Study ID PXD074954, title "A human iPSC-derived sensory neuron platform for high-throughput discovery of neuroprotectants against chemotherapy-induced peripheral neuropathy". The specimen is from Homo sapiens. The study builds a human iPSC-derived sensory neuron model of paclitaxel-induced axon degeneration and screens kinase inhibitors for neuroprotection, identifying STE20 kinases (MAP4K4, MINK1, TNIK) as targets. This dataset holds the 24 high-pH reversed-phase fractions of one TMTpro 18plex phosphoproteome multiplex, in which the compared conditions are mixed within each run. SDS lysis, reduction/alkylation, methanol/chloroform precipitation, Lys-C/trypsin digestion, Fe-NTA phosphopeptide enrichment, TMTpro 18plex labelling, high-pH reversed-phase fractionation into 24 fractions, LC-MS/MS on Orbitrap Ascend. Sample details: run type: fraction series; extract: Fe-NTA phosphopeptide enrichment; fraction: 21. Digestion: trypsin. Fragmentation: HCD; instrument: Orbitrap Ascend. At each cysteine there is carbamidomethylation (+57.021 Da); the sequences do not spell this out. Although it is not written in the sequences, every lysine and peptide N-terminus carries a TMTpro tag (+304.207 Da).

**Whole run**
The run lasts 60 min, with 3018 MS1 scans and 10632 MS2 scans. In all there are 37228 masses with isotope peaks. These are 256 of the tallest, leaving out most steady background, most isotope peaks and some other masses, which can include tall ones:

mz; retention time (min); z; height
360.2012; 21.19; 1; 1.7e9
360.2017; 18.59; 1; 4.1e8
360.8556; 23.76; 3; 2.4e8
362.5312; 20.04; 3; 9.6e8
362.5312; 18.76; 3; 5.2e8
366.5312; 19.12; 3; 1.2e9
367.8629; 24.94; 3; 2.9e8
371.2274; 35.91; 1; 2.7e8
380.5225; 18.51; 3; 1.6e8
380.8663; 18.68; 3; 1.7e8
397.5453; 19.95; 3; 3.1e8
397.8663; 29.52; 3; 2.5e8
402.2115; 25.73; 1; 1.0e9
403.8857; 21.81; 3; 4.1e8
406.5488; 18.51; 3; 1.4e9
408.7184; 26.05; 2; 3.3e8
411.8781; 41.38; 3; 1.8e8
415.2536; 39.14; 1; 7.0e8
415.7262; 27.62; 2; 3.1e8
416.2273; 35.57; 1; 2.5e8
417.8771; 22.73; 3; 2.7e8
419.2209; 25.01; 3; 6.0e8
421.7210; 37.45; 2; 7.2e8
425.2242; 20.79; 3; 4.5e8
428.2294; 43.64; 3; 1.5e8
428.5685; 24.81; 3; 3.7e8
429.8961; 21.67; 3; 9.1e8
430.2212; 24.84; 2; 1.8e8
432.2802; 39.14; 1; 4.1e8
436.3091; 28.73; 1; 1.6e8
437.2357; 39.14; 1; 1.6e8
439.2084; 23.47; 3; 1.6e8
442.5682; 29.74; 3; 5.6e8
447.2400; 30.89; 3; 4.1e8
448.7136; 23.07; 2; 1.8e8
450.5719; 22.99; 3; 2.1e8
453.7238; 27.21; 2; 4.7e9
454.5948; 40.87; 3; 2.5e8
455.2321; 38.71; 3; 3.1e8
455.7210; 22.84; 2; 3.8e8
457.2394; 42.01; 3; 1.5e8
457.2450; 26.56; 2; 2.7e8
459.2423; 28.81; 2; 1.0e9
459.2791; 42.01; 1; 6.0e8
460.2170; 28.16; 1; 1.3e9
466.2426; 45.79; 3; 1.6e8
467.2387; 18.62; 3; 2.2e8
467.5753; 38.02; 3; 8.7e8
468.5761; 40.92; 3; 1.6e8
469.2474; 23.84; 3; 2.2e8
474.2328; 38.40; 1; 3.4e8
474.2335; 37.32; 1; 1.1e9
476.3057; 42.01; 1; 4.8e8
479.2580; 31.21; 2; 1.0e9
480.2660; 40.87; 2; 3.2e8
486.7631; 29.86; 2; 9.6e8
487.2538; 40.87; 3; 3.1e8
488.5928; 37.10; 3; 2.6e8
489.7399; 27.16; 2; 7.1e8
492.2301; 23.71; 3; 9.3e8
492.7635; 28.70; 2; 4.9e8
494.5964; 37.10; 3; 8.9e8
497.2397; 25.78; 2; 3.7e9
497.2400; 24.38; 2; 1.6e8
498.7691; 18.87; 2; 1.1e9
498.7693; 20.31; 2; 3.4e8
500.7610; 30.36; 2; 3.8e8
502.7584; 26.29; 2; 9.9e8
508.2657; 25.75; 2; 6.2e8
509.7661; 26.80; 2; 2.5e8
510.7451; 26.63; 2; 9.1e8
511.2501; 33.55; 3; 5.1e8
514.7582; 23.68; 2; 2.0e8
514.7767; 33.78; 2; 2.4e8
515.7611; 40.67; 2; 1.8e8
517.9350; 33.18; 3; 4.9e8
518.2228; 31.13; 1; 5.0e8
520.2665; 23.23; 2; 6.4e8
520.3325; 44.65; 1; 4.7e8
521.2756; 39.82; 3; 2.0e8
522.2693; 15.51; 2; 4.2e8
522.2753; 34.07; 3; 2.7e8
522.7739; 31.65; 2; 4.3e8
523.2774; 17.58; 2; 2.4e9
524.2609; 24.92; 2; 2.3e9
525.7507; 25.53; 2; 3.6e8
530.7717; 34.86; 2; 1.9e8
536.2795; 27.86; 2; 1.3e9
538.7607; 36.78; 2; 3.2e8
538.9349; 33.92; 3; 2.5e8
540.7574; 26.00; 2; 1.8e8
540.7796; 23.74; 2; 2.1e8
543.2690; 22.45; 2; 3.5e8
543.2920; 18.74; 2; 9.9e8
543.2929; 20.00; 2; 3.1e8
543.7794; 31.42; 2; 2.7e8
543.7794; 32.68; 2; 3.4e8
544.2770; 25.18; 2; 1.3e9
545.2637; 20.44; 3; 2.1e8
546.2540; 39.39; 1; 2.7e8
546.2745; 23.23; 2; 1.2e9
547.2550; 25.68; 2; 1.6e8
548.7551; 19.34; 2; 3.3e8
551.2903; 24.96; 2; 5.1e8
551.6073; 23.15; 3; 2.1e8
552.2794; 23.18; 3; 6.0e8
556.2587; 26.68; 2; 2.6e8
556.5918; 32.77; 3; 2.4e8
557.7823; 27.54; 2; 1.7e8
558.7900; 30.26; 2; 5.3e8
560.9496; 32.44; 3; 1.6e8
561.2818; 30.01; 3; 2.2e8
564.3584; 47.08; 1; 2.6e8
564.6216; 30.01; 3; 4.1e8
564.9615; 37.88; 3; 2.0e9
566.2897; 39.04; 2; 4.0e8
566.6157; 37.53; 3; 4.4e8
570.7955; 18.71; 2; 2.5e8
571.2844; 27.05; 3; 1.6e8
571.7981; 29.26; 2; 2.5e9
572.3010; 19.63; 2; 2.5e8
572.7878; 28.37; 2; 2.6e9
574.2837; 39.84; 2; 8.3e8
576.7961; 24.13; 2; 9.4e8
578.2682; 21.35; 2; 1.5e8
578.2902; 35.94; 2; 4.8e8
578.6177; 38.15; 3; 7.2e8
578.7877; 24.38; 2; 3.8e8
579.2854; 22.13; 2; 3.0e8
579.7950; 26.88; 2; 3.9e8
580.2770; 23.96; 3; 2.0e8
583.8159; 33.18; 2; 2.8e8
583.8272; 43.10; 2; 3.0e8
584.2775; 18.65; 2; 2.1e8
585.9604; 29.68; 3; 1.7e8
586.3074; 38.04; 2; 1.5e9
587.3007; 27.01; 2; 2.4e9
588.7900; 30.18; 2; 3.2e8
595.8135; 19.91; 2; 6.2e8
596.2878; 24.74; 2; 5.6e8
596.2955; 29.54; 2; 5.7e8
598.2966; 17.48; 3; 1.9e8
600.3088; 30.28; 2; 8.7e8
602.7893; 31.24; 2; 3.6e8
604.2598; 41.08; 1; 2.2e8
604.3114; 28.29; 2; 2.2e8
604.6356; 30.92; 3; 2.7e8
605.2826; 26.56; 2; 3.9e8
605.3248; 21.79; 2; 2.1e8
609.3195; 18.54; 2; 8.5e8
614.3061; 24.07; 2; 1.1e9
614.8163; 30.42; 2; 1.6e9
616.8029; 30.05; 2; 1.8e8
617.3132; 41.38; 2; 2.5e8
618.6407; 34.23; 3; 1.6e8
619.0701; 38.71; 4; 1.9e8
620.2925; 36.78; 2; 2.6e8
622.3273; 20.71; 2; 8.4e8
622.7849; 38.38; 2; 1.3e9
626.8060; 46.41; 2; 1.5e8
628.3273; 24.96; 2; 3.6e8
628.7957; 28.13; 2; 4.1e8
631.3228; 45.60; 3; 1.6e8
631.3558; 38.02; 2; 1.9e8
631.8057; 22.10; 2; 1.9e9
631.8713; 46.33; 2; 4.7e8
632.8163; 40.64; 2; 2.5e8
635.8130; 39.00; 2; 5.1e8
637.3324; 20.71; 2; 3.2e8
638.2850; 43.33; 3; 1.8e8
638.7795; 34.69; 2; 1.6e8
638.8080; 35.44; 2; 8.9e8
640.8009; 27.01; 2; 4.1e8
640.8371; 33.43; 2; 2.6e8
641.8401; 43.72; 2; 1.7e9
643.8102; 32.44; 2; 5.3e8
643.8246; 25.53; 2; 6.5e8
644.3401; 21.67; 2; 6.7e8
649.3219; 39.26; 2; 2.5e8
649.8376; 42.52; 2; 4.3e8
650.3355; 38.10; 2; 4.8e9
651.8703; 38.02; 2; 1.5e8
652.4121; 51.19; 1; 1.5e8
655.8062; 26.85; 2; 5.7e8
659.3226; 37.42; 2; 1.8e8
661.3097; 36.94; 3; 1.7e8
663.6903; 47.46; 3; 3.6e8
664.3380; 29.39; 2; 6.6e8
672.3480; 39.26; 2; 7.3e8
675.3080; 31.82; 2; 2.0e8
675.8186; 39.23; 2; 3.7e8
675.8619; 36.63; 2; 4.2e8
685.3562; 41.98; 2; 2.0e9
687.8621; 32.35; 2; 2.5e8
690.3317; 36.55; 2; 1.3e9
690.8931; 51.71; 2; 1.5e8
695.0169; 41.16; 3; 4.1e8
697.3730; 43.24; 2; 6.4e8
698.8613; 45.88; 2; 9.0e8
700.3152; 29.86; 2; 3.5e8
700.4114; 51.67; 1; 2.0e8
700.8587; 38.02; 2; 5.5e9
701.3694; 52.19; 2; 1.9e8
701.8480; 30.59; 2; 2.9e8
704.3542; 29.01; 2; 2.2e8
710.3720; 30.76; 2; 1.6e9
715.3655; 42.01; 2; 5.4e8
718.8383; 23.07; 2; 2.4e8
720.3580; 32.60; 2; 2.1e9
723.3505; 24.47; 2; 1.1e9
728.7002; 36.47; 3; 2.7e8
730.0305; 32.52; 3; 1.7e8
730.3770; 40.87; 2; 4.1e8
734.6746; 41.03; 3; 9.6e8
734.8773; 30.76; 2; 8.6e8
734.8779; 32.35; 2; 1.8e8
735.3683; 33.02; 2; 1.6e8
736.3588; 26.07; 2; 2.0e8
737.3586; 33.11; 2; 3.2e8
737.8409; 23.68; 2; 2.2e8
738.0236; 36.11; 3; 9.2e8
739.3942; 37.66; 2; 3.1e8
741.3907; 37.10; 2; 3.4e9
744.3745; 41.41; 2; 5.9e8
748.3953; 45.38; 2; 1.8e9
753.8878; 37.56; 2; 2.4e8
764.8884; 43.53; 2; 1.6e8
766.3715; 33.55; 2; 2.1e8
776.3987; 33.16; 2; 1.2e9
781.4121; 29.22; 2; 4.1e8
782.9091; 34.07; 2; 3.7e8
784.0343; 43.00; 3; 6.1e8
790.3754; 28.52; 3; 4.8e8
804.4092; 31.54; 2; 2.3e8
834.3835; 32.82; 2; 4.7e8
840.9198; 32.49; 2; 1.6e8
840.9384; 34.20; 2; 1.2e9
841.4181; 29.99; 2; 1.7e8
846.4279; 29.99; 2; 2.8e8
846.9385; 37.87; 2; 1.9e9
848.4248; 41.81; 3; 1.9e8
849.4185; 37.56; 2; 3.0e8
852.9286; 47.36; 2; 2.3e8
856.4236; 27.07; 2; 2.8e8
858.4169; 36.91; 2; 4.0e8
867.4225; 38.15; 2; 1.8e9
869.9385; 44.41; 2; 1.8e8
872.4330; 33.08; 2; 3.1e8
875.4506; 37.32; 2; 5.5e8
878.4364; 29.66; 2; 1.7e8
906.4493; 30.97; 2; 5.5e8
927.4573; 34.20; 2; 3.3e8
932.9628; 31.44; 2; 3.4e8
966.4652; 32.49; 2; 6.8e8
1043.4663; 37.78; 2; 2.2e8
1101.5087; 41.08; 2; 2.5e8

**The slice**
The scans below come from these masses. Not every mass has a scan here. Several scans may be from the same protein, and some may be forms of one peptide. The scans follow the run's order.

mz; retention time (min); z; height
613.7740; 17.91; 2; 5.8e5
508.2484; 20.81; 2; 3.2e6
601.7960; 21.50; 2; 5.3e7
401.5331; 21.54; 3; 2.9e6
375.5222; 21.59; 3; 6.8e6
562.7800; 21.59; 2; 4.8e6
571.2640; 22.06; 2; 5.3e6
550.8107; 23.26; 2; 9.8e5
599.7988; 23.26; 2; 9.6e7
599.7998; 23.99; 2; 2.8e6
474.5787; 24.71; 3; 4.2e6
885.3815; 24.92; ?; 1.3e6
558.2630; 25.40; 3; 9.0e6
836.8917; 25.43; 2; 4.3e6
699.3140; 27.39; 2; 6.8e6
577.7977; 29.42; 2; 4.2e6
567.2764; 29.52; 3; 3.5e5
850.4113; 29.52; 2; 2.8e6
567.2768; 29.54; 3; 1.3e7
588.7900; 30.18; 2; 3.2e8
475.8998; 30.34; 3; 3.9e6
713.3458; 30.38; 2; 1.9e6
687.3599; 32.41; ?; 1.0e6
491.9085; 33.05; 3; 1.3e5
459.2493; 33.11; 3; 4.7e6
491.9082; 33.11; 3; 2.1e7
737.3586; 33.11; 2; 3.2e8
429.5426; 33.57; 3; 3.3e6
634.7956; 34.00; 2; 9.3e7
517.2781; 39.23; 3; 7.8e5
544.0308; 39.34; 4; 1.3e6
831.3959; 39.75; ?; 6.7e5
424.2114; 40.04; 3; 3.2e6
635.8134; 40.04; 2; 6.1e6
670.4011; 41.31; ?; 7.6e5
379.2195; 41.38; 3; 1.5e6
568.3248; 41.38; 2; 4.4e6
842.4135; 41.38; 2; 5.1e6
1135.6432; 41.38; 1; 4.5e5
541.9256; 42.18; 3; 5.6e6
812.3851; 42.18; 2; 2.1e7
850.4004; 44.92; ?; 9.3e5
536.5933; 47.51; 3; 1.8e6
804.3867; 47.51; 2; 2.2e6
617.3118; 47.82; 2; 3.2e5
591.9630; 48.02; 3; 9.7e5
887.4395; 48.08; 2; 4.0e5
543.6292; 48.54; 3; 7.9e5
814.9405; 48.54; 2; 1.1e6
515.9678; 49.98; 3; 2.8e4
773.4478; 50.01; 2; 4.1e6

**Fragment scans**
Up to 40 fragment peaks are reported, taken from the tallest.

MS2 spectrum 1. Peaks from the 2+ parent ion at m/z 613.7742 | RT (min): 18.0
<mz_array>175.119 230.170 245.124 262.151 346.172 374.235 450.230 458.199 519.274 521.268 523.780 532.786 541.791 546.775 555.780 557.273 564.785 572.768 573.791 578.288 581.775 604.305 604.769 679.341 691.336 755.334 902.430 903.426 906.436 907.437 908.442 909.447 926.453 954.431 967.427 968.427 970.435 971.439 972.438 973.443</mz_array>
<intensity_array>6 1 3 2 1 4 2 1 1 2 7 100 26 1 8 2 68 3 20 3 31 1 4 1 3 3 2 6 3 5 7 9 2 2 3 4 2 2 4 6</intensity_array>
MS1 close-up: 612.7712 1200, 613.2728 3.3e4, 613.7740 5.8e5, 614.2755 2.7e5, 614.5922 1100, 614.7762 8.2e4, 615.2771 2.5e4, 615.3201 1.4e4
Suggested sequence: S(+79.97)SM(+15.99)ASTSR - almost certain
Source protein: NF-kappa-B inhibitor-like protein 1 (NFKBIL1, Q9UBC1)
Assigned peaks: 175.119 y1, 245.124 y2-NH3, 262.151 y2, 346.172 y3-NH3, 450.230 y4, 521.268 y5, 564.785 parent-H3PO4++, 581.775 parent-CH4SO++, 604.305 y6-CH4SO, 604.769 parent-H2O++, 679.341 b4-H3PO4, 691.336 y7-CH4SO, 755.334 y7

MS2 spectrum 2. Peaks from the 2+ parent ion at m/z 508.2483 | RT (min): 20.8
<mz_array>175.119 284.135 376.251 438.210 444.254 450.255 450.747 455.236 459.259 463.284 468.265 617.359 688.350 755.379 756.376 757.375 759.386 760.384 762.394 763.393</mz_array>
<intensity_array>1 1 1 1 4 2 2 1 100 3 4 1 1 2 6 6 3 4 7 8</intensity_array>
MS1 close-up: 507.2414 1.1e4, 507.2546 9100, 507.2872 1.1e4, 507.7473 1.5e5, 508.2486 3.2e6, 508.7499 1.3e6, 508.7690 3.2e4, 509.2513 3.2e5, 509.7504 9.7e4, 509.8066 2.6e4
Suggested sequence: ASPGGS(+79.97)R - almost certain
Source protein: NMDA receptor synaptonuclear signaling and neuronal migration factor (NSMF, Q6X4W1)
Assigned peaks: 175.119 y1, 376.251 b1, 455.236 y5-H3PO4, 459.259 parent-H3PO4++, 463.284 b2, 617.359 b4

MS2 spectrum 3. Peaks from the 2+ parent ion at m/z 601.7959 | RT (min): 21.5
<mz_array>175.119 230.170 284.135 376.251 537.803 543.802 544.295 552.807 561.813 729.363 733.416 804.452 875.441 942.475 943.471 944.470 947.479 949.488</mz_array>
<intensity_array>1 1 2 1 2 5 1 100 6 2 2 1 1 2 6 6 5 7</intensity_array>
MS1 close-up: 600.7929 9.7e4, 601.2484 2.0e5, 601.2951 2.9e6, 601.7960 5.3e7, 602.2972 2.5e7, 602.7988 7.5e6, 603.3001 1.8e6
Suggested sequence: AAGGATAGS(+79.97)R - highly likely
Source protein: Phosphatidylinositol-3-phosphate phosphatase MTMR1 (MTMR1, Q13613)
Assigned peaks: 175.119 y1, 376.251 b1, 552.807 parent-H3PO4++, 729.363 y9-H3PO4, 733.416 b6, 804.452 b7

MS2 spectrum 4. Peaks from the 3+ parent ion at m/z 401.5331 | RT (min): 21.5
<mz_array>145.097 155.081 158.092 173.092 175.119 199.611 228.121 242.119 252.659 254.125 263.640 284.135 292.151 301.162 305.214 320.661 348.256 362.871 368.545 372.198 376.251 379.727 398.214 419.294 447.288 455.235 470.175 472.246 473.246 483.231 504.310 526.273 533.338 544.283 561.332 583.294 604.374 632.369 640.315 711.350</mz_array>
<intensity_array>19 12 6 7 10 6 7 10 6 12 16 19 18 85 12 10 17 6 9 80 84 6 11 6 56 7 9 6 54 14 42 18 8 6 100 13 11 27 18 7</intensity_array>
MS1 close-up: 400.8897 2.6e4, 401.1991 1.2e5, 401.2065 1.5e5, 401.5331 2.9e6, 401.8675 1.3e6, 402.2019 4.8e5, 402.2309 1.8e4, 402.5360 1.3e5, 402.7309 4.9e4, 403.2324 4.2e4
Suggested sequence: AAGGATAGS(+79.97)R - almost certain
Source protein: Phosphatidylinositol-3-phosphate phosphatase MTMR1 (MTMR1, Q13613)
Assigned peaks: 145.097 int. AT-CO, 155.081 int. AT-H2O, 158.092 y1-NH3, 173.092 int. AT, 175.119 y1, 301.162 y3-H3PO4, 305.214 cleaved tag, 348.256 a1, 372.198 y4-H3PO4, 376.251 b1, 419.294 a2, 447.288 b2, 470.175 y4, 473.246 y5-H3PO4, 504.310 b3, 533.338 a4, 544.283 y6-H3PO4, 561.332 b4, 604.374 a5, 632.369 b5

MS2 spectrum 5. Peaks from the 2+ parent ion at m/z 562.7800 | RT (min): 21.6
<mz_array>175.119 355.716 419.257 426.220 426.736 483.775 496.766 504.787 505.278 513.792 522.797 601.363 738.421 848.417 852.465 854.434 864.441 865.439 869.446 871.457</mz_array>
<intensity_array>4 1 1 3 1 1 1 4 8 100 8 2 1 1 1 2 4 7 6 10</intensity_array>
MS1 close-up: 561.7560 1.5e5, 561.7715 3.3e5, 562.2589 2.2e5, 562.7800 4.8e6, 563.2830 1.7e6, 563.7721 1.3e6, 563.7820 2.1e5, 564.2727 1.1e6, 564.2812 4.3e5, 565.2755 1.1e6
Suggested sequence: LNS(+79.97)HGGR - almost certain
Source protein: Tight junction protein 2 (TJP2, Q9UDY2)
Assigned peaks: 175.119 y1, 426.220 y4, 426.736 b6-H3PO4++, 513.792 parent-H3PO4++, 601.363 b3-H3PO4, 738.421 b4-H3PO4, 852.465 b6-H3PO4

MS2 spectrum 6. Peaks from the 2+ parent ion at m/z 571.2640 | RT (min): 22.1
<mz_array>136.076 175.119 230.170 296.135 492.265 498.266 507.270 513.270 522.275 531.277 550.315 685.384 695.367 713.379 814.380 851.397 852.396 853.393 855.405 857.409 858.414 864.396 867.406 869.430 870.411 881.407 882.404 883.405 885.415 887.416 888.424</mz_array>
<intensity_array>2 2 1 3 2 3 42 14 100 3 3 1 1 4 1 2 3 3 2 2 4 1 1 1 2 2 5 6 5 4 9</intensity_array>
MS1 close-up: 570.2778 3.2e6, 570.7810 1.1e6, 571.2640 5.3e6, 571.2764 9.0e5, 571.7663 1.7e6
Suggested sequence: SGTYSS(+79.97)R - about even or SGTYS(+79.97)SR - about even
Source protein: Cyclin-L1 (CCNL1, Q9UK58)
Assigned peaks for the leading candidate: 136.076 imm Y, 175.119 y1, 522.275 parent-H3PO4++, 550.315 b3, 685.384 a4, 695.367 b4-H2O, 713.379 b4, 869.430 b6-H3PO4

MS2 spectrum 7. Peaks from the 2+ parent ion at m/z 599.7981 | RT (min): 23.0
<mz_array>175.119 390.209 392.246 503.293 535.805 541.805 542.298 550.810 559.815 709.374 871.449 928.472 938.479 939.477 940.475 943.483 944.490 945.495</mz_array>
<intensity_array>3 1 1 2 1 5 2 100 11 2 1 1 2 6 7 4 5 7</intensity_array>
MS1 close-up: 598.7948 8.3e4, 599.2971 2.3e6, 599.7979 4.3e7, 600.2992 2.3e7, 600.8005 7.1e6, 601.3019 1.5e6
Suggested sequence: SHS(+79.97)LSGAR - highly likely or S(+79.97)HSLSGAR - less likely
Source protein: Transmembrane protein 184B (TMEM184B, Q9Y519)
Assigned peaks for the leading candidate: 175.119 y1, 390.209 y4, 392.246 b1, 503.293 y5, 550.810 parent-H3PO4++, 709.374 y7-H3PO4

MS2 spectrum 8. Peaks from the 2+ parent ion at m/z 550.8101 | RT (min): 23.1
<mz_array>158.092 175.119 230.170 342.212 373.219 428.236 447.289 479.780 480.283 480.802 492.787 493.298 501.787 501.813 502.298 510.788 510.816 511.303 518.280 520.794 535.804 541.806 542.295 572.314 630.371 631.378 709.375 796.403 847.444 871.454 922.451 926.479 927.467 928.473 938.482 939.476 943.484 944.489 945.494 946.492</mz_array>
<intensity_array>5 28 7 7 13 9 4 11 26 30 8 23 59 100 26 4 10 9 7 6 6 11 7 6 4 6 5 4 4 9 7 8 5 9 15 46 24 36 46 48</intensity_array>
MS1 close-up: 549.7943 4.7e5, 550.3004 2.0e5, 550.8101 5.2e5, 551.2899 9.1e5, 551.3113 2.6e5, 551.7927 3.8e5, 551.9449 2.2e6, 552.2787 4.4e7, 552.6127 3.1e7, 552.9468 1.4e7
Suggested sequence: SHSLS(-18.01)GAR - less likely or SHS(-18.01)LSGAR - less likely
Source protein: Transmembrane protein 184B (TMEM184B, Q9Y519), if the peptide is right
Assigned peaks for the leading candidate: 158.092 y1-NH3, 175.119 y1, 428.236 b6++, 511.303 b2-H2O, 541.806 parent-H2O++, 542.295 parent-NH3++, 572.314 y6, 709.375 y7

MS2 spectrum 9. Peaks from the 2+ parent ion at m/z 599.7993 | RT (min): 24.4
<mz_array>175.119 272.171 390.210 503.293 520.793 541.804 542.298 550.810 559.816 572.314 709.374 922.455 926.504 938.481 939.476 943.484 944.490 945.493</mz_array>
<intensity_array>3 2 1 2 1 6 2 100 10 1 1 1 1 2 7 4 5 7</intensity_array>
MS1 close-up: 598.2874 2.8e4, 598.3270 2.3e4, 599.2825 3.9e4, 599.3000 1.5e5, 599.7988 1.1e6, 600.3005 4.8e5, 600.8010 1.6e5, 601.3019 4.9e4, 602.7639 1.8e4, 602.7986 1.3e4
Same precursor as scan 7. Shared peaks include scan 7's y1, y4 and y5.
Suggested sequence: SHS(+79.97)LSGAR - more likely than not or S(+79.97)HSLSGAR - less likely
Source protein: Transmembrane protein 184B (TMEM184B, Q9Y519)
Assigned peaks for the leading candidate: 175.119 y1, 390.210 y4, 503.293 y5, 550.810 parent-H3PO4++, 572.314 y6-H3PO4, 709.374 y7-H3PO4, 926.504 b7-H3PO4

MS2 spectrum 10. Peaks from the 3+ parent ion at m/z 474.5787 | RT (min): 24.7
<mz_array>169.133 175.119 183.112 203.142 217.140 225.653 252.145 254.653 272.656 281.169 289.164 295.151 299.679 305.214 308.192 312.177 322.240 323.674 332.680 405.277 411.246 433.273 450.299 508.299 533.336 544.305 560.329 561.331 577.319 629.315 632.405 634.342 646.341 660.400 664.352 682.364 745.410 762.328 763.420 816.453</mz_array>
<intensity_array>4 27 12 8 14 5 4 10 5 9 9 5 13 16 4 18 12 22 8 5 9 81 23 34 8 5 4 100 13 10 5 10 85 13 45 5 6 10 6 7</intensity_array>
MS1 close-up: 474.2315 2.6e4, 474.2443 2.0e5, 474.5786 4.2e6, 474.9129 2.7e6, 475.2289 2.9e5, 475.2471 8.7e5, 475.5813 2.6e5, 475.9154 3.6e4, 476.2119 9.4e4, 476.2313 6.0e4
Suggested sequence: QQVSS(+79.97)PVHR - almost certain
Source protein: Zinc finger protein with KRAB and SCAN domains 2 (ZKSCAN2, Q63HK3)
Assigned peaks: 175.119 y1, 254.653 y4++, 289.164 y5-H3PO4++, 295.151 y2-NH3, 305.214 cleaved tag, 312.177 y2, 332.680 y6-H3PO4++, 405.277 a1, 411.246 y3, 433.273 b1, 508.299 y4, 533.336 a2, 544.305 b2-NH3, 561.331 b2, 577.319 y5-H3PO4, 632.405 a3, 660.400 b3, 664.352 y6-H3PO4, 762.328 y6, 763.420 y7-H3PO4, 816.453 b5-H3PO4

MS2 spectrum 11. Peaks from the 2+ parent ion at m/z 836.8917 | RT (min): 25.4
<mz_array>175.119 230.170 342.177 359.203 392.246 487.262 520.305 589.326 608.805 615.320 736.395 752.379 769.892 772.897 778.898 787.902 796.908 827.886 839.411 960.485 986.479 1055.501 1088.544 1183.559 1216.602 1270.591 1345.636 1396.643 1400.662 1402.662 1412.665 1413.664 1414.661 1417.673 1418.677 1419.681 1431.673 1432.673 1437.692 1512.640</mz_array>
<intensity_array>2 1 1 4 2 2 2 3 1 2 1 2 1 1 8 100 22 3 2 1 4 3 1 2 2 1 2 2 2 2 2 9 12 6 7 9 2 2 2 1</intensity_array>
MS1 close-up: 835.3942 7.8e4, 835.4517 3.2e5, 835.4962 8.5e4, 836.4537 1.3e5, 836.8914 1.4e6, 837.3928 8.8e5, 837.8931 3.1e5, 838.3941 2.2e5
Suggested sequence: SQS(+79.97)FSHQQPSR - almost certain
Source protein: Trafficking protein particle complex subunit 14 (TRAPPC14, Q8WVR3)
Assigned peaks: 175.119 y1, 342.177 y3-NH3, 359.203 y3, 392.246 b1, 487.262 y4, 520.305 b2, 589.326 b3-H3PO4, 608.805 b8-H3PO4++, 615.320 y5, 736.395 b4-H3PO4, 752.379 y6, 787.902 parent-H3PO4++, 827.886 parent-H2O++, 839.411 y7, 960.485 b6-H3PO4, 986.479 y8, 1055.501 y9-H3PO4, 1088.544 b7-H3PO4, 1183.559 y10-H3PO4, 1216.602 b8-H3PO4

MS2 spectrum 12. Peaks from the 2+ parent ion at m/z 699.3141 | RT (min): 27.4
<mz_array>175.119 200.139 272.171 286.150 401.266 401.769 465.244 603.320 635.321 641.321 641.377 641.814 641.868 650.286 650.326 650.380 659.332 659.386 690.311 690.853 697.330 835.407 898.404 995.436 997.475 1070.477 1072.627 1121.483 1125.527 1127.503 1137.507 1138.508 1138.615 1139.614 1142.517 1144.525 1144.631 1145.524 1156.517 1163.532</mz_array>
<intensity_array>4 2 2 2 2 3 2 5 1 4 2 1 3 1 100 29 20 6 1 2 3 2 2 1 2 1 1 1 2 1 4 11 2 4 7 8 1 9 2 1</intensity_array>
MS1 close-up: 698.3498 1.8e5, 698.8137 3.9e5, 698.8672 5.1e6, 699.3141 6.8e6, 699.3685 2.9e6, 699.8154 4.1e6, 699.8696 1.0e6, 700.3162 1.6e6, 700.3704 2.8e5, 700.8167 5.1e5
Suggested sequence: CYS(+79.97)GGSVQR - highly likely
Source protein: Protein FAM53B (FAM53B, Q14153)
Assigned peaks: 175.119 y1, 286.150 y2-NH3, 465.244 b1, 603.320 y6, 650.326 parent-H3PO4++, 690.311 parent-H2O++, 697.330 b3-H3PO4, 835.407 y8-H3PO4, 898.404 b6-H3PO4, 997.475 b7-H3PO4, 1125.527 b8-H3PO4

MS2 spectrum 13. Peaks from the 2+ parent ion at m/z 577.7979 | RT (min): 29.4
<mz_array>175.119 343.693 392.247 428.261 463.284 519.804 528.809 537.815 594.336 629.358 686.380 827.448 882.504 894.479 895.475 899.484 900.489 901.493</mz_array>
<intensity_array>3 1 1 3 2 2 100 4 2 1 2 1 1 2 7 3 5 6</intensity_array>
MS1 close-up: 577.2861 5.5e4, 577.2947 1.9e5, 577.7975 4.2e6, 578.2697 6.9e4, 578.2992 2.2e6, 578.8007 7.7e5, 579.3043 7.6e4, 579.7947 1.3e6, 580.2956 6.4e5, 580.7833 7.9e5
Suggested sequence: SAPS(+79.97)GPVR - highly likely
Source protein: RNA-binding motif protein, X chromosome (RBMX, P38159)
Assigned peaks: 175.119 y1, 392.247 b1, 428.261 y4, 463.284 b2, 528.809 parent-H3PO4++, 594.336 y6-H3PO4, 629.358 b4-H3PO4, 686.380 b5-H3PO4, 882.504 b7-H3PO4

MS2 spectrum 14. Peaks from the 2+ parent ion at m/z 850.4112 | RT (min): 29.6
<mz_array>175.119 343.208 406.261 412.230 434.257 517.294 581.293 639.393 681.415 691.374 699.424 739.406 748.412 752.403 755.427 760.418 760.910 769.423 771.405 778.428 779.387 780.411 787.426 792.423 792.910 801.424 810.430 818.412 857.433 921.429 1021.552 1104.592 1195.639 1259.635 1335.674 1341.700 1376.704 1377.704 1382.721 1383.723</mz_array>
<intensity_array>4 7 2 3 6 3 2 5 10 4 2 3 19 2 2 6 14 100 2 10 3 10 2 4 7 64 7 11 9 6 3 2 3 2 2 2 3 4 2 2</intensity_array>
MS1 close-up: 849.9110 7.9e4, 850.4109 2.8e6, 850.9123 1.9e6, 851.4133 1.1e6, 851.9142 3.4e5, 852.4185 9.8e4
Suggested sequence: EM(+15.99)PQDLRS(+79.97)PAR - almost certain
Source protein: Small glutamine-rich tetratricopeptide repeat-containing protein alpha (SGTA, O43765)
Assigned peaks: 175.119 y1, 343.208 y3, 406.261 a1, 412.230 y4-H3PO4, 434.257 b1, 517.294 b2-CH4SO, 581.293 b2, 681.415 y6-H3PO4, 779.387 y6, 801.424 parent-H3PO4++, 818.412 parent-CH4SO++, 857.433 b5-CH4SO, 921.429 b5, 1021.552 y9-H3PO4, 1259.635 b8-H3PO4

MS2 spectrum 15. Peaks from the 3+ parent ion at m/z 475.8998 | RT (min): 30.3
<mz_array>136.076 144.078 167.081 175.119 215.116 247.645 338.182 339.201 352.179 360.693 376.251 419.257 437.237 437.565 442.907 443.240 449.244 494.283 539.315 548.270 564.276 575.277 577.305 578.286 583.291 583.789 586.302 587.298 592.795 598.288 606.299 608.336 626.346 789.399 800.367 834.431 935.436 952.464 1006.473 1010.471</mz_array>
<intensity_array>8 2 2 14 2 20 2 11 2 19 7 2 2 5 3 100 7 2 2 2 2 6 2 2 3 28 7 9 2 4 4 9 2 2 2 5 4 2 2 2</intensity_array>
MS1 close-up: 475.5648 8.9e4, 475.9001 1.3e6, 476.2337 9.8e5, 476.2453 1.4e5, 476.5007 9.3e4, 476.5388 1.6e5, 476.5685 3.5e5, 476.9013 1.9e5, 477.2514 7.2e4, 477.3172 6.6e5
Suggested sequence: AYS(+79.97)PEYRR - almost certain
Source protein: Tight junction protein 2 (TJP2, Q9UDY2)
Assigned peaks: 136.076 imm Y, 175.119 y1, 247.645 y3++, 352.179 y5-NH3++, 360.693 y5++, 376.251 b1, 443.240 parent-H3PO4+++, 494.283 y3, 539.315 b2, 577.305 b7-H3PO4++, 606.299 y4-NH3, 608.336 b3-H3PO4, 789.399 y6-H3PO4, 834.431 b5-H3PO4, 952.464 y7-H3PO4

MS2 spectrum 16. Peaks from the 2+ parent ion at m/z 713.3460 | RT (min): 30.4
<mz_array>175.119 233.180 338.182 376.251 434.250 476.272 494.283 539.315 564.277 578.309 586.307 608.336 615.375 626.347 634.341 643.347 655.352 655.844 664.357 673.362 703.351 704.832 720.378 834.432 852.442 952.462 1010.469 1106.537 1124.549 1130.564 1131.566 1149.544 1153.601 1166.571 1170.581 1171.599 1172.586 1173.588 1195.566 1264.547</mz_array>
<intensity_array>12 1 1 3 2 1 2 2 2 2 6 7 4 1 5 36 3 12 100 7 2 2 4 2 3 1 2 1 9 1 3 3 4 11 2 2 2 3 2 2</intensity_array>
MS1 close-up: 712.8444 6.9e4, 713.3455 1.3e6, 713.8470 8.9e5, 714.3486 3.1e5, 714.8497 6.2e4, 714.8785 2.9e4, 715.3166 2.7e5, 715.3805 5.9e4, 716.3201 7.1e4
Same neutral mass as scan 15, at another charge and at about the same time. The peaks in common include that scan's b1, b2, y1 and y3.
Suggested sequence: AYS(+79.97)PEYRR - almost certain
Source protein: Tight junction protein 2 (TJP2, Q9UDY2)
Assigned peaks: 175.119 y1, 376.251 b1, 476.272 y3-H2O, 494.283 y3, 539.315 b2, 608.336 b3-H3PO4, 664.357 parent-H3PO4++, 703.351 y5-NH3, 704.832 parent-NH3++, 720.378 y5, 834.432 b5-H3PO4, 952.462 y7-H3PO4, 1153.601 b7-H3PO4

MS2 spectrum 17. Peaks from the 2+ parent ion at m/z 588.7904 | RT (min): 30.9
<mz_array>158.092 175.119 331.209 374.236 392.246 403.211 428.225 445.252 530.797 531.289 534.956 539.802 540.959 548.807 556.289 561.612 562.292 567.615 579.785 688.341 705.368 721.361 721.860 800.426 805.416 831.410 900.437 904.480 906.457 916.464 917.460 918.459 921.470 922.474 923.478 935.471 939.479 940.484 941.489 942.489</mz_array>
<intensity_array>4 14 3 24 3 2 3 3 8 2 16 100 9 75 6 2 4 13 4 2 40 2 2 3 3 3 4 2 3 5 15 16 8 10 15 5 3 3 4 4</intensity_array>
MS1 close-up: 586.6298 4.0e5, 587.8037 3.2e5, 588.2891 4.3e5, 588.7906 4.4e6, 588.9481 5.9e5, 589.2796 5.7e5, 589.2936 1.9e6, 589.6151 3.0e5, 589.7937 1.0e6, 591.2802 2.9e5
Suggested sequence: S(+79.97)PYNGVR - almost certain
Source protein: Cyclin-L1 (CCNL1, Q9UK58)
Assigned peaks: 158.092 y1-NH3, 175.119 y1, 331.209 y3, 428.225 y4-NH3, 445.252 y4, 539.802 parent-H3PO4++, 579.785 parent-H2O++, 688.341 y6-NH3, 705.368 y6, 805.416 b5-H3PO4, 904.480 b6-H3PO4

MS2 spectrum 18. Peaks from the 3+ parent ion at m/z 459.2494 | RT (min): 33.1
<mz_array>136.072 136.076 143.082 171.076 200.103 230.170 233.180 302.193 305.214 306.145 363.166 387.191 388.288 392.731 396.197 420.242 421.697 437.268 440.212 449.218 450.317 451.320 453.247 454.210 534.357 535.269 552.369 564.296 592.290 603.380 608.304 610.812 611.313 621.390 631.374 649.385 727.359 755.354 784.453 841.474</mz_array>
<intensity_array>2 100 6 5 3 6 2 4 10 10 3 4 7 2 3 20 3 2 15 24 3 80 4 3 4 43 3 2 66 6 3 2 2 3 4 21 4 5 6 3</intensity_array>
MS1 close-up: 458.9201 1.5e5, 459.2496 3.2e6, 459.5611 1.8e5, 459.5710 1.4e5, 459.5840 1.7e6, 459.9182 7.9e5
Suggested sequence: DDGYS(-18.01)TK - more likely than not or DDGYST(-18.01)K - less likely
Source protein: RNA-binding motif protein, X chromosome (RBMX, P38159) (or a close relative)
Assigned peaks for the leading candidate: 136.076 imm Y, 143.082 int. S(-18.01)T-CO, 171.076 int. S(-18.01)T, 302.193 y3-H2O++, 305.214 cleaved tag, 392.731 y4++, 420.242 b1, 451.320 y1, 453.247 parent-H2O+++, 534.357 y2-H2O, 535.269 b2, 552.369 y2, 564.296 a3, 592.290 b3, 603.380 y3-H2O, 621.390 y3, 727.359 a4, 755.354 b4, 784.453 y4, 841.474 y5

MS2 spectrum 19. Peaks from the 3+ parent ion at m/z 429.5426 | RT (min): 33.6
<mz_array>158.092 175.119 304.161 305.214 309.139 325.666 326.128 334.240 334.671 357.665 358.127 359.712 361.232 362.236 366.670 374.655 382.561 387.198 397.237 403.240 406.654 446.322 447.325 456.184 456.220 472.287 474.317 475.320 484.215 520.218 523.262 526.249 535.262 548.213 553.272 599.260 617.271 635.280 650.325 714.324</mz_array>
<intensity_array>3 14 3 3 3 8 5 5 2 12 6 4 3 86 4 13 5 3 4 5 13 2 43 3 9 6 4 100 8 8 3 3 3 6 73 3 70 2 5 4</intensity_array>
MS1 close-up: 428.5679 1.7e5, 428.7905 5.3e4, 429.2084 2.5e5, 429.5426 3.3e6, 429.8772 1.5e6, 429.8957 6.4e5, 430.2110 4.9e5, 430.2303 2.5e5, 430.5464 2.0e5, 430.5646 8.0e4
Suggested sequence: GLPPS(+79.97)M(+15.99)ER - almost certain
Source protein: RNA-binding motif protein, X chromosome (RBMX, P38159)
Assigned peaks: 158.092 y1-NH3, 175.119 y1, 304.161 y2, 305.214 cleaved tag, 309.139 y5-H3PO4++, 326.128 y5-CH4SO++, 334.240 a1, 357.665 y6-H3PO4++, 358.127 y5++, 362.236 b1, 374.655 y6-CH4SO++, 387.198 y3-CH4SO, 406.654 y6++, 447.325 a2, 475.320 b2, 520.218 y4-H3PO4, 617.271 y5-H3PO4, 714.324 y6-H3PO4

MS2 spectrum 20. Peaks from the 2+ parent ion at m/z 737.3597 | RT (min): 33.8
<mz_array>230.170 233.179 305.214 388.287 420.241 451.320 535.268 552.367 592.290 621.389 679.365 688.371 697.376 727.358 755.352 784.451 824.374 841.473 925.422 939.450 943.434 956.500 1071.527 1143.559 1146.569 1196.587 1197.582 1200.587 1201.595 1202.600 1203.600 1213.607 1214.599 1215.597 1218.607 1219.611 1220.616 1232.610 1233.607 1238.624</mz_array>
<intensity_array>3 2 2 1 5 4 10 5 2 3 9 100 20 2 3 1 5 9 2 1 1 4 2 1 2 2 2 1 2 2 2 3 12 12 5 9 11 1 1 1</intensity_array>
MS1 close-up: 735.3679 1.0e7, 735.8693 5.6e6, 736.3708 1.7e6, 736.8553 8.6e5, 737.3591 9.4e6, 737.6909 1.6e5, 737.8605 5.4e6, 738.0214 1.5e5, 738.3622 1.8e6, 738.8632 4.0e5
Suggested sequence: DDGYS(+79.97)TK - almost certain
Source protein: RNA-binding motif protein, X chromosome (RBMX, P38159) (or a close relative)
Assigned peaks: 305.214 cleaved tag, 420.241 b1, 451.320 y1, 535.268 b2, 552.367 y2, 592.290 b3, 621.389 y3-H3PO4, 688.371 parent-H3PO4++, 727.358 a4, 755.352 b4, 784.451 y4-H3PO4, 824.374 b5-H3PO4, 841.473 y5-H3PO4, 925.422 b6-H3PO4, 939.450 y5, 956.500 y6-H3PO4

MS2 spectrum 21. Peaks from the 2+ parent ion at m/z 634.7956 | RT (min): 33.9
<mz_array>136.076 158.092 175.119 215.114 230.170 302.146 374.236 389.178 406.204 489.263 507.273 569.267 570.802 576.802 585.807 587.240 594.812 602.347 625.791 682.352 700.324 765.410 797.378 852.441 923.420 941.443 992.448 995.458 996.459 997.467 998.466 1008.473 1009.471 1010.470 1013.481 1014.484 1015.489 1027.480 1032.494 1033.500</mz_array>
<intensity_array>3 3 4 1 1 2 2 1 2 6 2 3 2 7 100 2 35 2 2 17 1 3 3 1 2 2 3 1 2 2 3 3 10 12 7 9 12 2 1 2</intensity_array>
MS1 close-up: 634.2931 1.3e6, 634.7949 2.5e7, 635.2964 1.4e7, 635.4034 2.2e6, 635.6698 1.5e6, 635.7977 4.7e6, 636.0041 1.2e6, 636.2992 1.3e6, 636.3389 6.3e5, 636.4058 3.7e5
Suggested sequence: S(+79.97)DLYSSGR - almost certain
Source protein: RNA-binding motif protein, X chromosome (RBMX, P38159)
Assigned peaks: 136.076 imm Y, 158.092 y1-NH3, 175.119 y1, 215.114 y2-NH3, 302.146 y3-NH3, 389.178 y4-NH3, 406.204 y4, 489.263 b2-H3PO4, 569.267 y5, 585.807 parent-H3PO4++, 587.240 b2, 602.347 b3-H3PO4, 625.791 parent-H2O++, 682.352 y6, 700.324 b3, 765.410 b4-H3PO4, 797.378 y7, 852.441 b5-H3PO4

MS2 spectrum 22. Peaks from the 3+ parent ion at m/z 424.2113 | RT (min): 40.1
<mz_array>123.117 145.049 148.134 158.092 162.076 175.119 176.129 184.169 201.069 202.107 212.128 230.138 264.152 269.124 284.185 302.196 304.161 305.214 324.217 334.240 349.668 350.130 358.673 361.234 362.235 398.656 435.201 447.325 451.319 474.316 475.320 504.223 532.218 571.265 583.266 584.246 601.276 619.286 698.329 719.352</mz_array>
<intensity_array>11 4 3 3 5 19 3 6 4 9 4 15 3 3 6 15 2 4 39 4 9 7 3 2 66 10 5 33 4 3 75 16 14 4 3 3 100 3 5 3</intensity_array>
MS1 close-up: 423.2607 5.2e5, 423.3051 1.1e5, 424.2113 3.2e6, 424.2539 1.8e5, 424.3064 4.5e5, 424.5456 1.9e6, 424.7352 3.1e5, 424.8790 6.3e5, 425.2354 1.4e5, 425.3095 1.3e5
Compared with scan 19, this peptide measures about 15.99 Da lighter. The peaks in common include scan 19's b1, b2, y1 and y2. Shifted by that mass, divided by the ion's charge: that scan's y5++ to 350.130, y6++ to 398.656.
Suggested sequence: GLPPS(+79.97)MER - almost certain
Source protein: RNA-binding motif protein, X chromosome (RBMX, P38159)
Assigned peaks: 158.092 y1-NH3, 175.119 y1, 304.161 y2, 305.214 cleaved tag, 334.240 a1, 349.668 y6-H3PO4++, 350.130 y5++, 362.235 b1, 398.656 y6++, 435.201 y3, 447.325 a2, 475.320 b2, 504.223 y4-H3PO4, 601.276 y5-H3PO4, 698.329 y6-H3PO4

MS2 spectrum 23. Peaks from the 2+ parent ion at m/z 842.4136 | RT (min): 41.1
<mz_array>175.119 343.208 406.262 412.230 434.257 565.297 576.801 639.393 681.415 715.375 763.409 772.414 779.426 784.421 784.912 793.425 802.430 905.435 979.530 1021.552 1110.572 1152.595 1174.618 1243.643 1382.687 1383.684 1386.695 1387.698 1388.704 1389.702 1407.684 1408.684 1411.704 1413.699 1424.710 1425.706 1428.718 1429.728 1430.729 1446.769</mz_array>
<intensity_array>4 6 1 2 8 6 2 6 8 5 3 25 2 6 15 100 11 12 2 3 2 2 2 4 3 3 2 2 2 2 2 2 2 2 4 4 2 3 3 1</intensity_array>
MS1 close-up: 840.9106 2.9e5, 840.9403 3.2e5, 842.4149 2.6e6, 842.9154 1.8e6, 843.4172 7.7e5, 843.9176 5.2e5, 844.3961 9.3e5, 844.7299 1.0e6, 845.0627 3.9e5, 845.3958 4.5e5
Relative to scan 14, the neutral mass is about 16.00 Da lighter. Recurring here: scan 14's b1, y1 and y3. Moved by the same mass: that scan's b2 to 565.297, b5 to 905.435.
Suggested sequence: EMPQDLRS(+79.97)PAR - almost certain
Source protein: Small glutamine-rich tetratricopeptide repeat-containing protein alpha (SGTA, O43765)
Assigned peaks: 175.119 y1, 343.208 y3, 406.262 a1, 412.230 y4-H3PO4, 434.257 b1, 565.297 b2, 576.801 y10-H3PO4++, 681.415 y6-H3PO4, 793.425 parent-H3PO4++, 905.435 b5, 1021.552 y9-H3PO4, 1152.595 y10-H3PO4, 1174.618 b7, 1243.643 b8-H3PO4

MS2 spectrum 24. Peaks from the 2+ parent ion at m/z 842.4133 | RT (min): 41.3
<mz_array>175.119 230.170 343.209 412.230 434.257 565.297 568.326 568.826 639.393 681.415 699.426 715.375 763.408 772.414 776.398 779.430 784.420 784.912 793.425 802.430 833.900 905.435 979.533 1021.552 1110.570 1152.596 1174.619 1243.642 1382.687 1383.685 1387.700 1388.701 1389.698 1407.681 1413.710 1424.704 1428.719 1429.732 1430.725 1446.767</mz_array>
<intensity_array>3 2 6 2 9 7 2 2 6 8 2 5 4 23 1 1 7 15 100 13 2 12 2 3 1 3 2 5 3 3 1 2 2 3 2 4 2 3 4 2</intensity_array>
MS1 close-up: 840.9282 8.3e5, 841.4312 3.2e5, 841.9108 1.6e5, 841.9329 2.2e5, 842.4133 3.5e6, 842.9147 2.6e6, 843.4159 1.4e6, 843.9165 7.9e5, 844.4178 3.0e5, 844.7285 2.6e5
The same precursor as scan 23 and at about the same time. Recurring here: that scan's b1, b2, b5, b7, y1 and y3.
Suggested sequence: EMPQDLRS(+79.97)PAR - almost certain
Source protein: Small glutamine-rich tetratricopeptide repeat-containing protein alpha (SGTA, O43765)
Assigned peaks: 175.119 y1, 343.209 y3, 412.230 y4-H3PO4, 434.257 b1, 565.297 b2, 568.326 y5-H3PO4, 681.415 y6-H3PO4, 793.425 parent-H3PO4++, 833.900 parent-NH3++, 905.435 b5, 1021.552 y9-H3PO4, 1152.596 y10-H3PO4, 1174.619 b7, 1243.642 b8-H3PO4

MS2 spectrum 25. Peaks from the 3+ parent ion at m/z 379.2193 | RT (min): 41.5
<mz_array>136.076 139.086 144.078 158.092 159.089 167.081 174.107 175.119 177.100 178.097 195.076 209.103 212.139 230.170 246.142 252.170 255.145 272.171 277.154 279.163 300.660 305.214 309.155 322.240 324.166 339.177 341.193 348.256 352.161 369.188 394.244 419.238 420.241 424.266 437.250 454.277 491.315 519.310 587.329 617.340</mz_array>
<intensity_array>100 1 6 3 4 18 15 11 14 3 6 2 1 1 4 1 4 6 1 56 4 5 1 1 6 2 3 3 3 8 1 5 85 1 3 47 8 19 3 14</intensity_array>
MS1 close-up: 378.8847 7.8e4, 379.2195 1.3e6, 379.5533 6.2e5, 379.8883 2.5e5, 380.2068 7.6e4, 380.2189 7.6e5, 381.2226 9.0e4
Suggested sequence: DVYLS(-18.01)PR - highly likely
Source protein: RNA-binding motif protein, X chromosome (RBMX, P38159) (or a close relative)
Assigned peaks: 136.076 imm Y, 139.086 int. S(-18.01)P-CO, 158.092 y1-NH3, 167.081 int. S(-18.01)P, 175.119 y1, 255.145 y2-NH3, 272.171 y2, 277.154 int. YL, 300.660 y5-NH3++, 305.214 cleaved tag, 324.166 y3-NH3, 341.193 y3, 420.241 b1, 437.250 y4-NH3, 454.277 y4, 491.315 a2, 519.310 b2, 617.340 y5

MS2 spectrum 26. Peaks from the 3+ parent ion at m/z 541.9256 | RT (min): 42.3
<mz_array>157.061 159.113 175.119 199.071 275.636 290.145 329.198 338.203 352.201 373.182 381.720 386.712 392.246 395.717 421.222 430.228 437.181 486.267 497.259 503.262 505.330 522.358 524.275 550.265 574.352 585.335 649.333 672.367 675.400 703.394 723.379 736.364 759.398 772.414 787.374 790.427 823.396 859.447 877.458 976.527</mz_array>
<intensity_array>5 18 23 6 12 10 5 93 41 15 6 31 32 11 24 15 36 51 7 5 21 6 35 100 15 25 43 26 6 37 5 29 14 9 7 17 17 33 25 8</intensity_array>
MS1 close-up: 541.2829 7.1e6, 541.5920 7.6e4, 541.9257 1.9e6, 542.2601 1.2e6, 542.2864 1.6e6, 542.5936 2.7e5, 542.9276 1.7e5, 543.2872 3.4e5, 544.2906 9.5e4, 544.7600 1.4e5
Suggested sequence: SLS(+79.97)ESSVIM(+15.99)DR - almost certain
Source protein: Zinc finger protein 106 (ZNF106, Q9H2Y7)
Assigned peaks: 175.119 y1, 275.636 y4++, 290.145 y2, 373.182 y3-CH4SO, 392.246 b1, 437.181 y3, 486.267 y4-CH4SO, 505.330 b2, 550.265 y4, 574.352 b3-H3PO4, 585.335 y5-CH4SO, 649.333 y5, 672.367 y6-CH4SO, 703.394 b4-H3PO4, 736.364 y6, 759.398 y7-CH4SO, 790.427 b5-H3PO4, 823.396 y7, 877.458 b6-H3PO4, 976.527 b7-H3PO4

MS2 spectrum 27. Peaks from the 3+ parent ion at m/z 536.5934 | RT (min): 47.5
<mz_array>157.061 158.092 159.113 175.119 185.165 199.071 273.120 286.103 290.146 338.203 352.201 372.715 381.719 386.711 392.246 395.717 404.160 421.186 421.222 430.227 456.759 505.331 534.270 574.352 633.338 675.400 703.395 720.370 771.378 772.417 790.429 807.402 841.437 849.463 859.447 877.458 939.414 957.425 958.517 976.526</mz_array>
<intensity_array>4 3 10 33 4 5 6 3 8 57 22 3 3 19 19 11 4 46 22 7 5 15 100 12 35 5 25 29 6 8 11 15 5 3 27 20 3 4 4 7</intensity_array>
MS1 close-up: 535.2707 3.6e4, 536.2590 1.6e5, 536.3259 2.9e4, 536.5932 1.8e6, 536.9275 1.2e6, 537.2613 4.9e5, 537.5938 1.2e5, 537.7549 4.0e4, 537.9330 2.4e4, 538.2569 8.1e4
Relative to scan 26, this peptide measures about 16.00 Da lighter. The peaks in common include scan 26's b1, b2, y1 and y2. Shifted by that mass: that scan's y3 to 421.186, y4 to 534.270, y5 to 633.338, y6 to 720.370, y7 to 807.402.
Suggested sequence: SLS(+79.97)ESSVIMDR - almost certain
Source protein: Zinc finger protein 106 (ZNF106, Q9H2Y7)
Assigned peaks: 158.092 y1-NH3, 175.119 y1, 273.120 y2-NH3, 290.146 y2, 392.246 b1, 404.160 y3-NH3, 421.186 y3, 505.331 b2, 534.270 y4, 574.352 b3-H3PO4, 633.338 y5, 703.395 b4-H3PO4, 720.370 y6, 790.429 b5-H3PO4, 807.402 y7, 877.458 b6-H3PO4, 957.425 b6-H2O, 976.526 b7-H3PO4

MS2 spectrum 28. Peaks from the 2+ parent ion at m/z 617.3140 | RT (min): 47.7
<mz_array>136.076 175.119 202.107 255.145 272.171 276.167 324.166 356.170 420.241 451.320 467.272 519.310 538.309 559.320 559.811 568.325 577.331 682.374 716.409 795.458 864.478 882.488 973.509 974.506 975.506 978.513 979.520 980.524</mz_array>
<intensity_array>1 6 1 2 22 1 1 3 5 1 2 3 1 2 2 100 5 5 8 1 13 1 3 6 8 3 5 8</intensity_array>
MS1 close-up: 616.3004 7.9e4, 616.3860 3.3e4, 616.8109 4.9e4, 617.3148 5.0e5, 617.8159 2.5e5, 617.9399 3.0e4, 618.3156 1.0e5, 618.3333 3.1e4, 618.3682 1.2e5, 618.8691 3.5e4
Against scan 25, the neutral mass is about 97.98 Da heavier. The peaks in common include scan 25's b1, b2, y1 and y2.
Suggested sequence: DVYLS(+79.97)PR - highly likely
Source protein: RNA-binding motif protein, X chromosome (RBMX, P38159) (or a close relative)
Assigned peaks: 136.076 imm Y, 175.119 y1, 255.145 y2-NH3, 272.171 y2, 420.241 b1, 519.310 b2, 568.325 parent-H3PO4++, 682.374 b3, 716.409 y6-H3PO4, 795.458 b4, 864.478 b5-H3PO4

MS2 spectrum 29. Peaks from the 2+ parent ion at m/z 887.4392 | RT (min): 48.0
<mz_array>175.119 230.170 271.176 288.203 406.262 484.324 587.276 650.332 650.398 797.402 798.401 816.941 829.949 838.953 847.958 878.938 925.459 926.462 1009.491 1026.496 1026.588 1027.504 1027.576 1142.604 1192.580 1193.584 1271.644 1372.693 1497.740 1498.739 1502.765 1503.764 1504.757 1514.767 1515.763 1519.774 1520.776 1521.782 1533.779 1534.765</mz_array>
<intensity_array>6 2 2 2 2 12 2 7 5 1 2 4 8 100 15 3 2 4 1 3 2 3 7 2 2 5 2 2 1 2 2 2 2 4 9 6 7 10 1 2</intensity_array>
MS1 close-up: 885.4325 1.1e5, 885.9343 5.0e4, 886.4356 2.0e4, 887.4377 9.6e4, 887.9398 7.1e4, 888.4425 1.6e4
Suggested sequence: TEDFQTPS(+79.97)PVLR - almost certain
Source protein: Centrosome-associated protein 350 (CEP350, Q5VT06)
Assigned peaks: 175.119 y1, 271.176 y2-NH3, 288.203 y2, 406.262 b1, 484.324 y4, 650.332 b3, 650.398 y6-H3PO4, 797.402 b4, 925.459 b5, 1192.580 b8-H3PO4

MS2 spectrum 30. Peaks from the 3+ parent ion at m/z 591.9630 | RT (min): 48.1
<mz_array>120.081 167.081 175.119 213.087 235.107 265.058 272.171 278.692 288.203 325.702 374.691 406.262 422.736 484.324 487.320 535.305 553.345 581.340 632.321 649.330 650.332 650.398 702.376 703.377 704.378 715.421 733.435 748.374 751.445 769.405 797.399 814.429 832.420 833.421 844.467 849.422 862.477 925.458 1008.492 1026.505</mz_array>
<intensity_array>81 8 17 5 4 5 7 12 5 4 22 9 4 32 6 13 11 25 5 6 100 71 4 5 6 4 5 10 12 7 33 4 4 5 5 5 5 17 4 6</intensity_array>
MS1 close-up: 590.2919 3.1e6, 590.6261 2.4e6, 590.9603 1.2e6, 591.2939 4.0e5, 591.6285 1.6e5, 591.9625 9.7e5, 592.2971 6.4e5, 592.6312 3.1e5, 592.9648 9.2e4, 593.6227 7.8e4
The same neutral mass as scan 29, at another charge and at about the same time. The peaks in common include scan 29's b1, b3, b4, b5, y1, y2 and y4.
Suggested sequence: TEDFQTPS(+79.97)PVLR - almost certain
Source protein: Centrosome-associated protein 350 (CEP350, Q5VT06)
Assigned peaks: 120.081 imm F, 175.119 y1, 265.058 int. PS(+79.97), 288.203 y2, 325.702 y6-H3PO4++, 374.691 y6++, 406.262 b1, 484.324 y4, 535.305 b2, 553.345 y5-H3PO4, 632.321 b3-H2O, 650.332 b3, 650.398 y6-H3PO4, 748.374 y6, 751.445 y7-H3PO4, 769.405 a4, 797.399 b4, 849.422 y7, 925.458 b5, 1008.492 b6-H2O, 1026.505 b6

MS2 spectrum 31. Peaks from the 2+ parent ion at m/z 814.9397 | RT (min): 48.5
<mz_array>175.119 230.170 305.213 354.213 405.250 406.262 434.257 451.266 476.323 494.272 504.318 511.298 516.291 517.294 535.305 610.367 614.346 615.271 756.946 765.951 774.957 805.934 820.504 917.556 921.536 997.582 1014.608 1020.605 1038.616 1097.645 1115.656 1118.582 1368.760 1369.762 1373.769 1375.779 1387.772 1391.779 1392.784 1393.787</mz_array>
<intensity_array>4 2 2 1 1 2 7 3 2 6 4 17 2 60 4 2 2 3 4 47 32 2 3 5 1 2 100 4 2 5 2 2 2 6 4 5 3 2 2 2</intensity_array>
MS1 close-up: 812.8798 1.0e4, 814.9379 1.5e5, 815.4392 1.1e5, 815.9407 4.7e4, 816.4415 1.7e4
Suggested sequence: ET(+79.97)PPPLVPPAAR - almost certain
Source protein: Methylosome protein WDR77 (WDR77, Q9BQA1)
Assigned peaks: 175.119 y1, 305.213 cleaved tag, 405.250 int. PPPL, 406.262 a1, 434.257 b1, 494.272 y5-NH3, 504.318 int. PPPLV, 511.298 y5, 517.294 b2-H3PO4, 610.367 y6, 614.346 b3-H3PO4, 615.271 b2, 765.951 parent-H3PO4++, 805.934 parent-H2O++, 820.504 y8, 917.556 y9, 921.536 b6-H3PO4, 997.582 y10-NH3, 1014.608 y10, 1020.605 b7-H3PO4, 1097.645 y11-H3PO4, 1118.582 b7

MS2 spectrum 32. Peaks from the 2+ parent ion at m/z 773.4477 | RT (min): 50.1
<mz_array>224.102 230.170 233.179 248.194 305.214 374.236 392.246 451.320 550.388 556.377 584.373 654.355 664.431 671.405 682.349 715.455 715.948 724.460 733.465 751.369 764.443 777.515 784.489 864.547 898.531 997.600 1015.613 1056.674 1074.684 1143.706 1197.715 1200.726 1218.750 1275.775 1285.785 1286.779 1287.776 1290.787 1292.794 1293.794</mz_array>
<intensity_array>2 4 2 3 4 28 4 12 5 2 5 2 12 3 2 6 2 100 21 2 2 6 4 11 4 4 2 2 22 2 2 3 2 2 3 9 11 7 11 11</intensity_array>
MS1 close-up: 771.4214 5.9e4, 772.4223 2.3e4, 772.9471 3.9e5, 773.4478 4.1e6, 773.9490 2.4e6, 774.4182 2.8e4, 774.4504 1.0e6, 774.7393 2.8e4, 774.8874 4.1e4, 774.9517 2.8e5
Suggested sequence: S(+79.97)PISINVK - almost certain
Source protein: Cyclin-L1 (CCNL1, Q9UK58)
Assigned peaks: 305.214 cleaved tag, 451.320 y1, 550.388 y2, 584.373 b3-H3PO4, 654.355 a3, 664.431 y3, 671.405 b4-H3PO4, 682.349 b3, 724.460 parent-H3PO4++, 751.369 b4-H2O, 764.443 parent-H2O++, 777.515 y4, 784.489 b5-H3PO4, 864.547 y5, 898.531 b6-H3PO4, 997.600 b7-H3PO4, 1056.674 y7-H2O, 1074.684 y7

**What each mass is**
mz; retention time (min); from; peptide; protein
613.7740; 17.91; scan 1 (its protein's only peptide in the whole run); S(+79.97)SM(+15.99)ASTSR; NFKBIL1 (rests on one peptide)
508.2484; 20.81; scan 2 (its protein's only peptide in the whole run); ASPGGS(+79.97)R; NSMF (rests on one peptide)
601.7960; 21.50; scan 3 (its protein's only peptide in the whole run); AAGGATAGS(+79.97)R; MTMR1 (rests on one peptide)
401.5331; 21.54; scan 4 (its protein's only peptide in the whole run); AAGGATAGS(+79.97)R; MTMR1 (rests on one peptide)
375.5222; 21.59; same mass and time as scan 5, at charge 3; LNS(+79.97)HGGR; TJP2
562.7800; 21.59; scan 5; LNS(+79.97)HGGR; TJP2
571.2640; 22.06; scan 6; SGTYSS(+79.97)R (site uncertain); CCNL1
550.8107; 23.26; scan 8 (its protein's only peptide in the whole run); SHSLS(-18.01)GAR (only a guess); TMEM184B, if the peptide is right (rests on one peptide)
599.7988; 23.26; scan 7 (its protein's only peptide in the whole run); SHS(+79.97)LSGAR (site uncertain); TMEM184B (rests on one peptide)
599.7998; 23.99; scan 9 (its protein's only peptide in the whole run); SHS(+79.97)LSGAR (site uncertain); TMEM184B (rests on one peptide)
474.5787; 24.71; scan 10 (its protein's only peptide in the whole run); QQVSS(+79.97)PVHR; ZKSCAN2 (rests on one peptide)
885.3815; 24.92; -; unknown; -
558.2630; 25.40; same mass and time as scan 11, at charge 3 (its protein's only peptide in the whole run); SQS(+79.97)FSHQQPSR; TRAPPC14 (rests on one peptide)
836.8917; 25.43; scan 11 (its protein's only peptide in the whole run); SQS(+79.97)FSHQQPSR; TRAPPC14 (rests on one peptide)
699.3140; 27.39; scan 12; CYS(+79.97)GGSVQR; FAM53B
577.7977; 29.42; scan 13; SAPS(+79.97)GPVR; RBMX
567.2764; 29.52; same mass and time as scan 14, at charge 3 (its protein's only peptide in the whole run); EM(+15.99)PQDLRS(+79.97)PAR; SGTA (rests on one peptide)
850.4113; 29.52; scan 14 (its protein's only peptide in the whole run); EM(+15.99)PQDLRS(+79.97)PAR; SGTA (rests on one peptide)
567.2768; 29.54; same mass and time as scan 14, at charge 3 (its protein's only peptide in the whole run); EM(+15.99)PQDLRS(+79.97)PAR; SGTA (rests on one peptide)
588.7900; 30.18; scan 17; S(+79.97)PYNGVR; CCNL1
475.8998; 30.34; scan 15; AYS(+79.97)PEYRR; TJP2
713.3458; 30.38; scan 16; AYS(+79.97)PEYRR; TJP2
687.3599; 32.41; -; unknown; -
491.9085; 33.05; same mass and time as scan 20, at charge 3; DDGYS(+79.97)TK; RBMX (or a close relative)
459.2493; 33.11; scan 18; DDGYS(-18.01)TK (site uncertain); RBMX (or a close relative)
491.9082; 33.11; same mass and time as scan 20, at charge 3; DDGYS(+79.97)TK; RBMX (or a close relative)
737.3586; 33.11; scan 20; DDGYS(+79.97)TK; RBMX (or a close relative)
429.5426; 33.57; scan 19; GLPPS(+79.97)M(+15.99)ER; RBMX
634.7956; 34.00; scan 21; S(+79.97)DLYSSGR; RBMX
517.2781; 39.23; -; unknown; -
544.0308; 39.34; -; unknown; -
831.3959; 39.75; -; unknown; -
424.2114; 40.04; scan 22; GLPPS(+79.97)MER; RBMX
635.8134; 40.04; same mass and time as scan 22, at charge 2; GLPPS(+79.97)MER; RBMX
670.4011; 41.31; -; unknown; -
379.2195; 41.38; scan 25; DVYLS(-18.01)PR; RBMX (or a close relative)
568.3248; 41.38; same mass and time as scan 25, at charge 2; DVYLS(-18.01)PR; RBMX (or a close relative)
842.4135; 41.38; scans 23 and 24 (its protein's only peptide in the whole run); EMPQDLRS(+79.97)PAR; SGTA (rests on one peptide)
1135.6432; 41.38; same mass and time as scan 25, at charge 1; DVYLS(-18.01)PR; RBMX (or a close relative)
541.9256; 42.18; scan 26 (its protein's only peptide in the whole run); SLS(+79.97)ESSVIM(+15.99)DR; ZNF106 (rests on one peptide)
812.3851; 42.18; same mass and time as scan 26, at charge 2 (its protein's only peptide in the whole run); SLS(+79.97)ESSVIM(+15.99)DR; ZNF106 (rests on one peptide)
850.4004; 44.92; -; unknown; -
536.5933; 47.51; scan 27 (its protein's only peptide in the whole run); SLS(+79.97)ESSVIMDR; ZNF106 (rests on one peptide)
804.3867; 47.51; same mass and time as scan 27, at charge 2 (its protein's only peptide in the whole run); SLS(+79.97)ESSVIMDR; ZNF106 (rests on one peptide)
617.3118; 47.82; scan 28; DVYLS(+79.97)PR; RBMX (or a close relative)
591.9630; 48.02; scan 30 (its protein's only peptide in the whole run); TEDFQTPS(+79.97)PVLR; CEP350 (rests on one peptide)
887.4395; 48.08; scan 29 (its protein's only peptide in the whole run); TEDFQTPS(+79.97)PVLR; CEP350 (rests on one peptide)
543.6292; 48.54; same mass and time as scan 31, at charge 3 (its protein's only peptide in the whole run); ET(+79.97)PPPLVPPAAR; WDR77 (rests on one peptide)
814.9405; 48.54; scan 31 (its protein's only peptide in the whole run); ET(+79.97)PPPLVPPAAR; WDR77 (rests on one peptide)
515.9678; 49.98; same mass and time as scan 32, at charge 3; S(+79.97)PISINVK; CCNL1
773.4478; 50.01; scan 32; S(+79.97)PISINVK; CCNL1

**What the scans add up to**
- Scans 5, 15 and 16: 2 peptides of Tight junction protein 2 (TJP2, Q9UDY2). These scans cover residues 161-167 and 264-271 of its 1190 residues.
- Scans 6, 17 and 32: 3 peptides of Cyclin-L1 (CCNL1, Q9UK58). These scans cover residues 352-359, 374-380 and 419-425 of its 526 residues.
- Scans 13, 18, 19, 20, 21, 22, 25 and 28: 5 peptides of RNA-binding motif protein, X chromosome (RBMX, P38159). These scans cover residues 165-172, 204-217, 332-339 and 348-355 of its 391 residues. 2 of the peptides could also come from a close relative.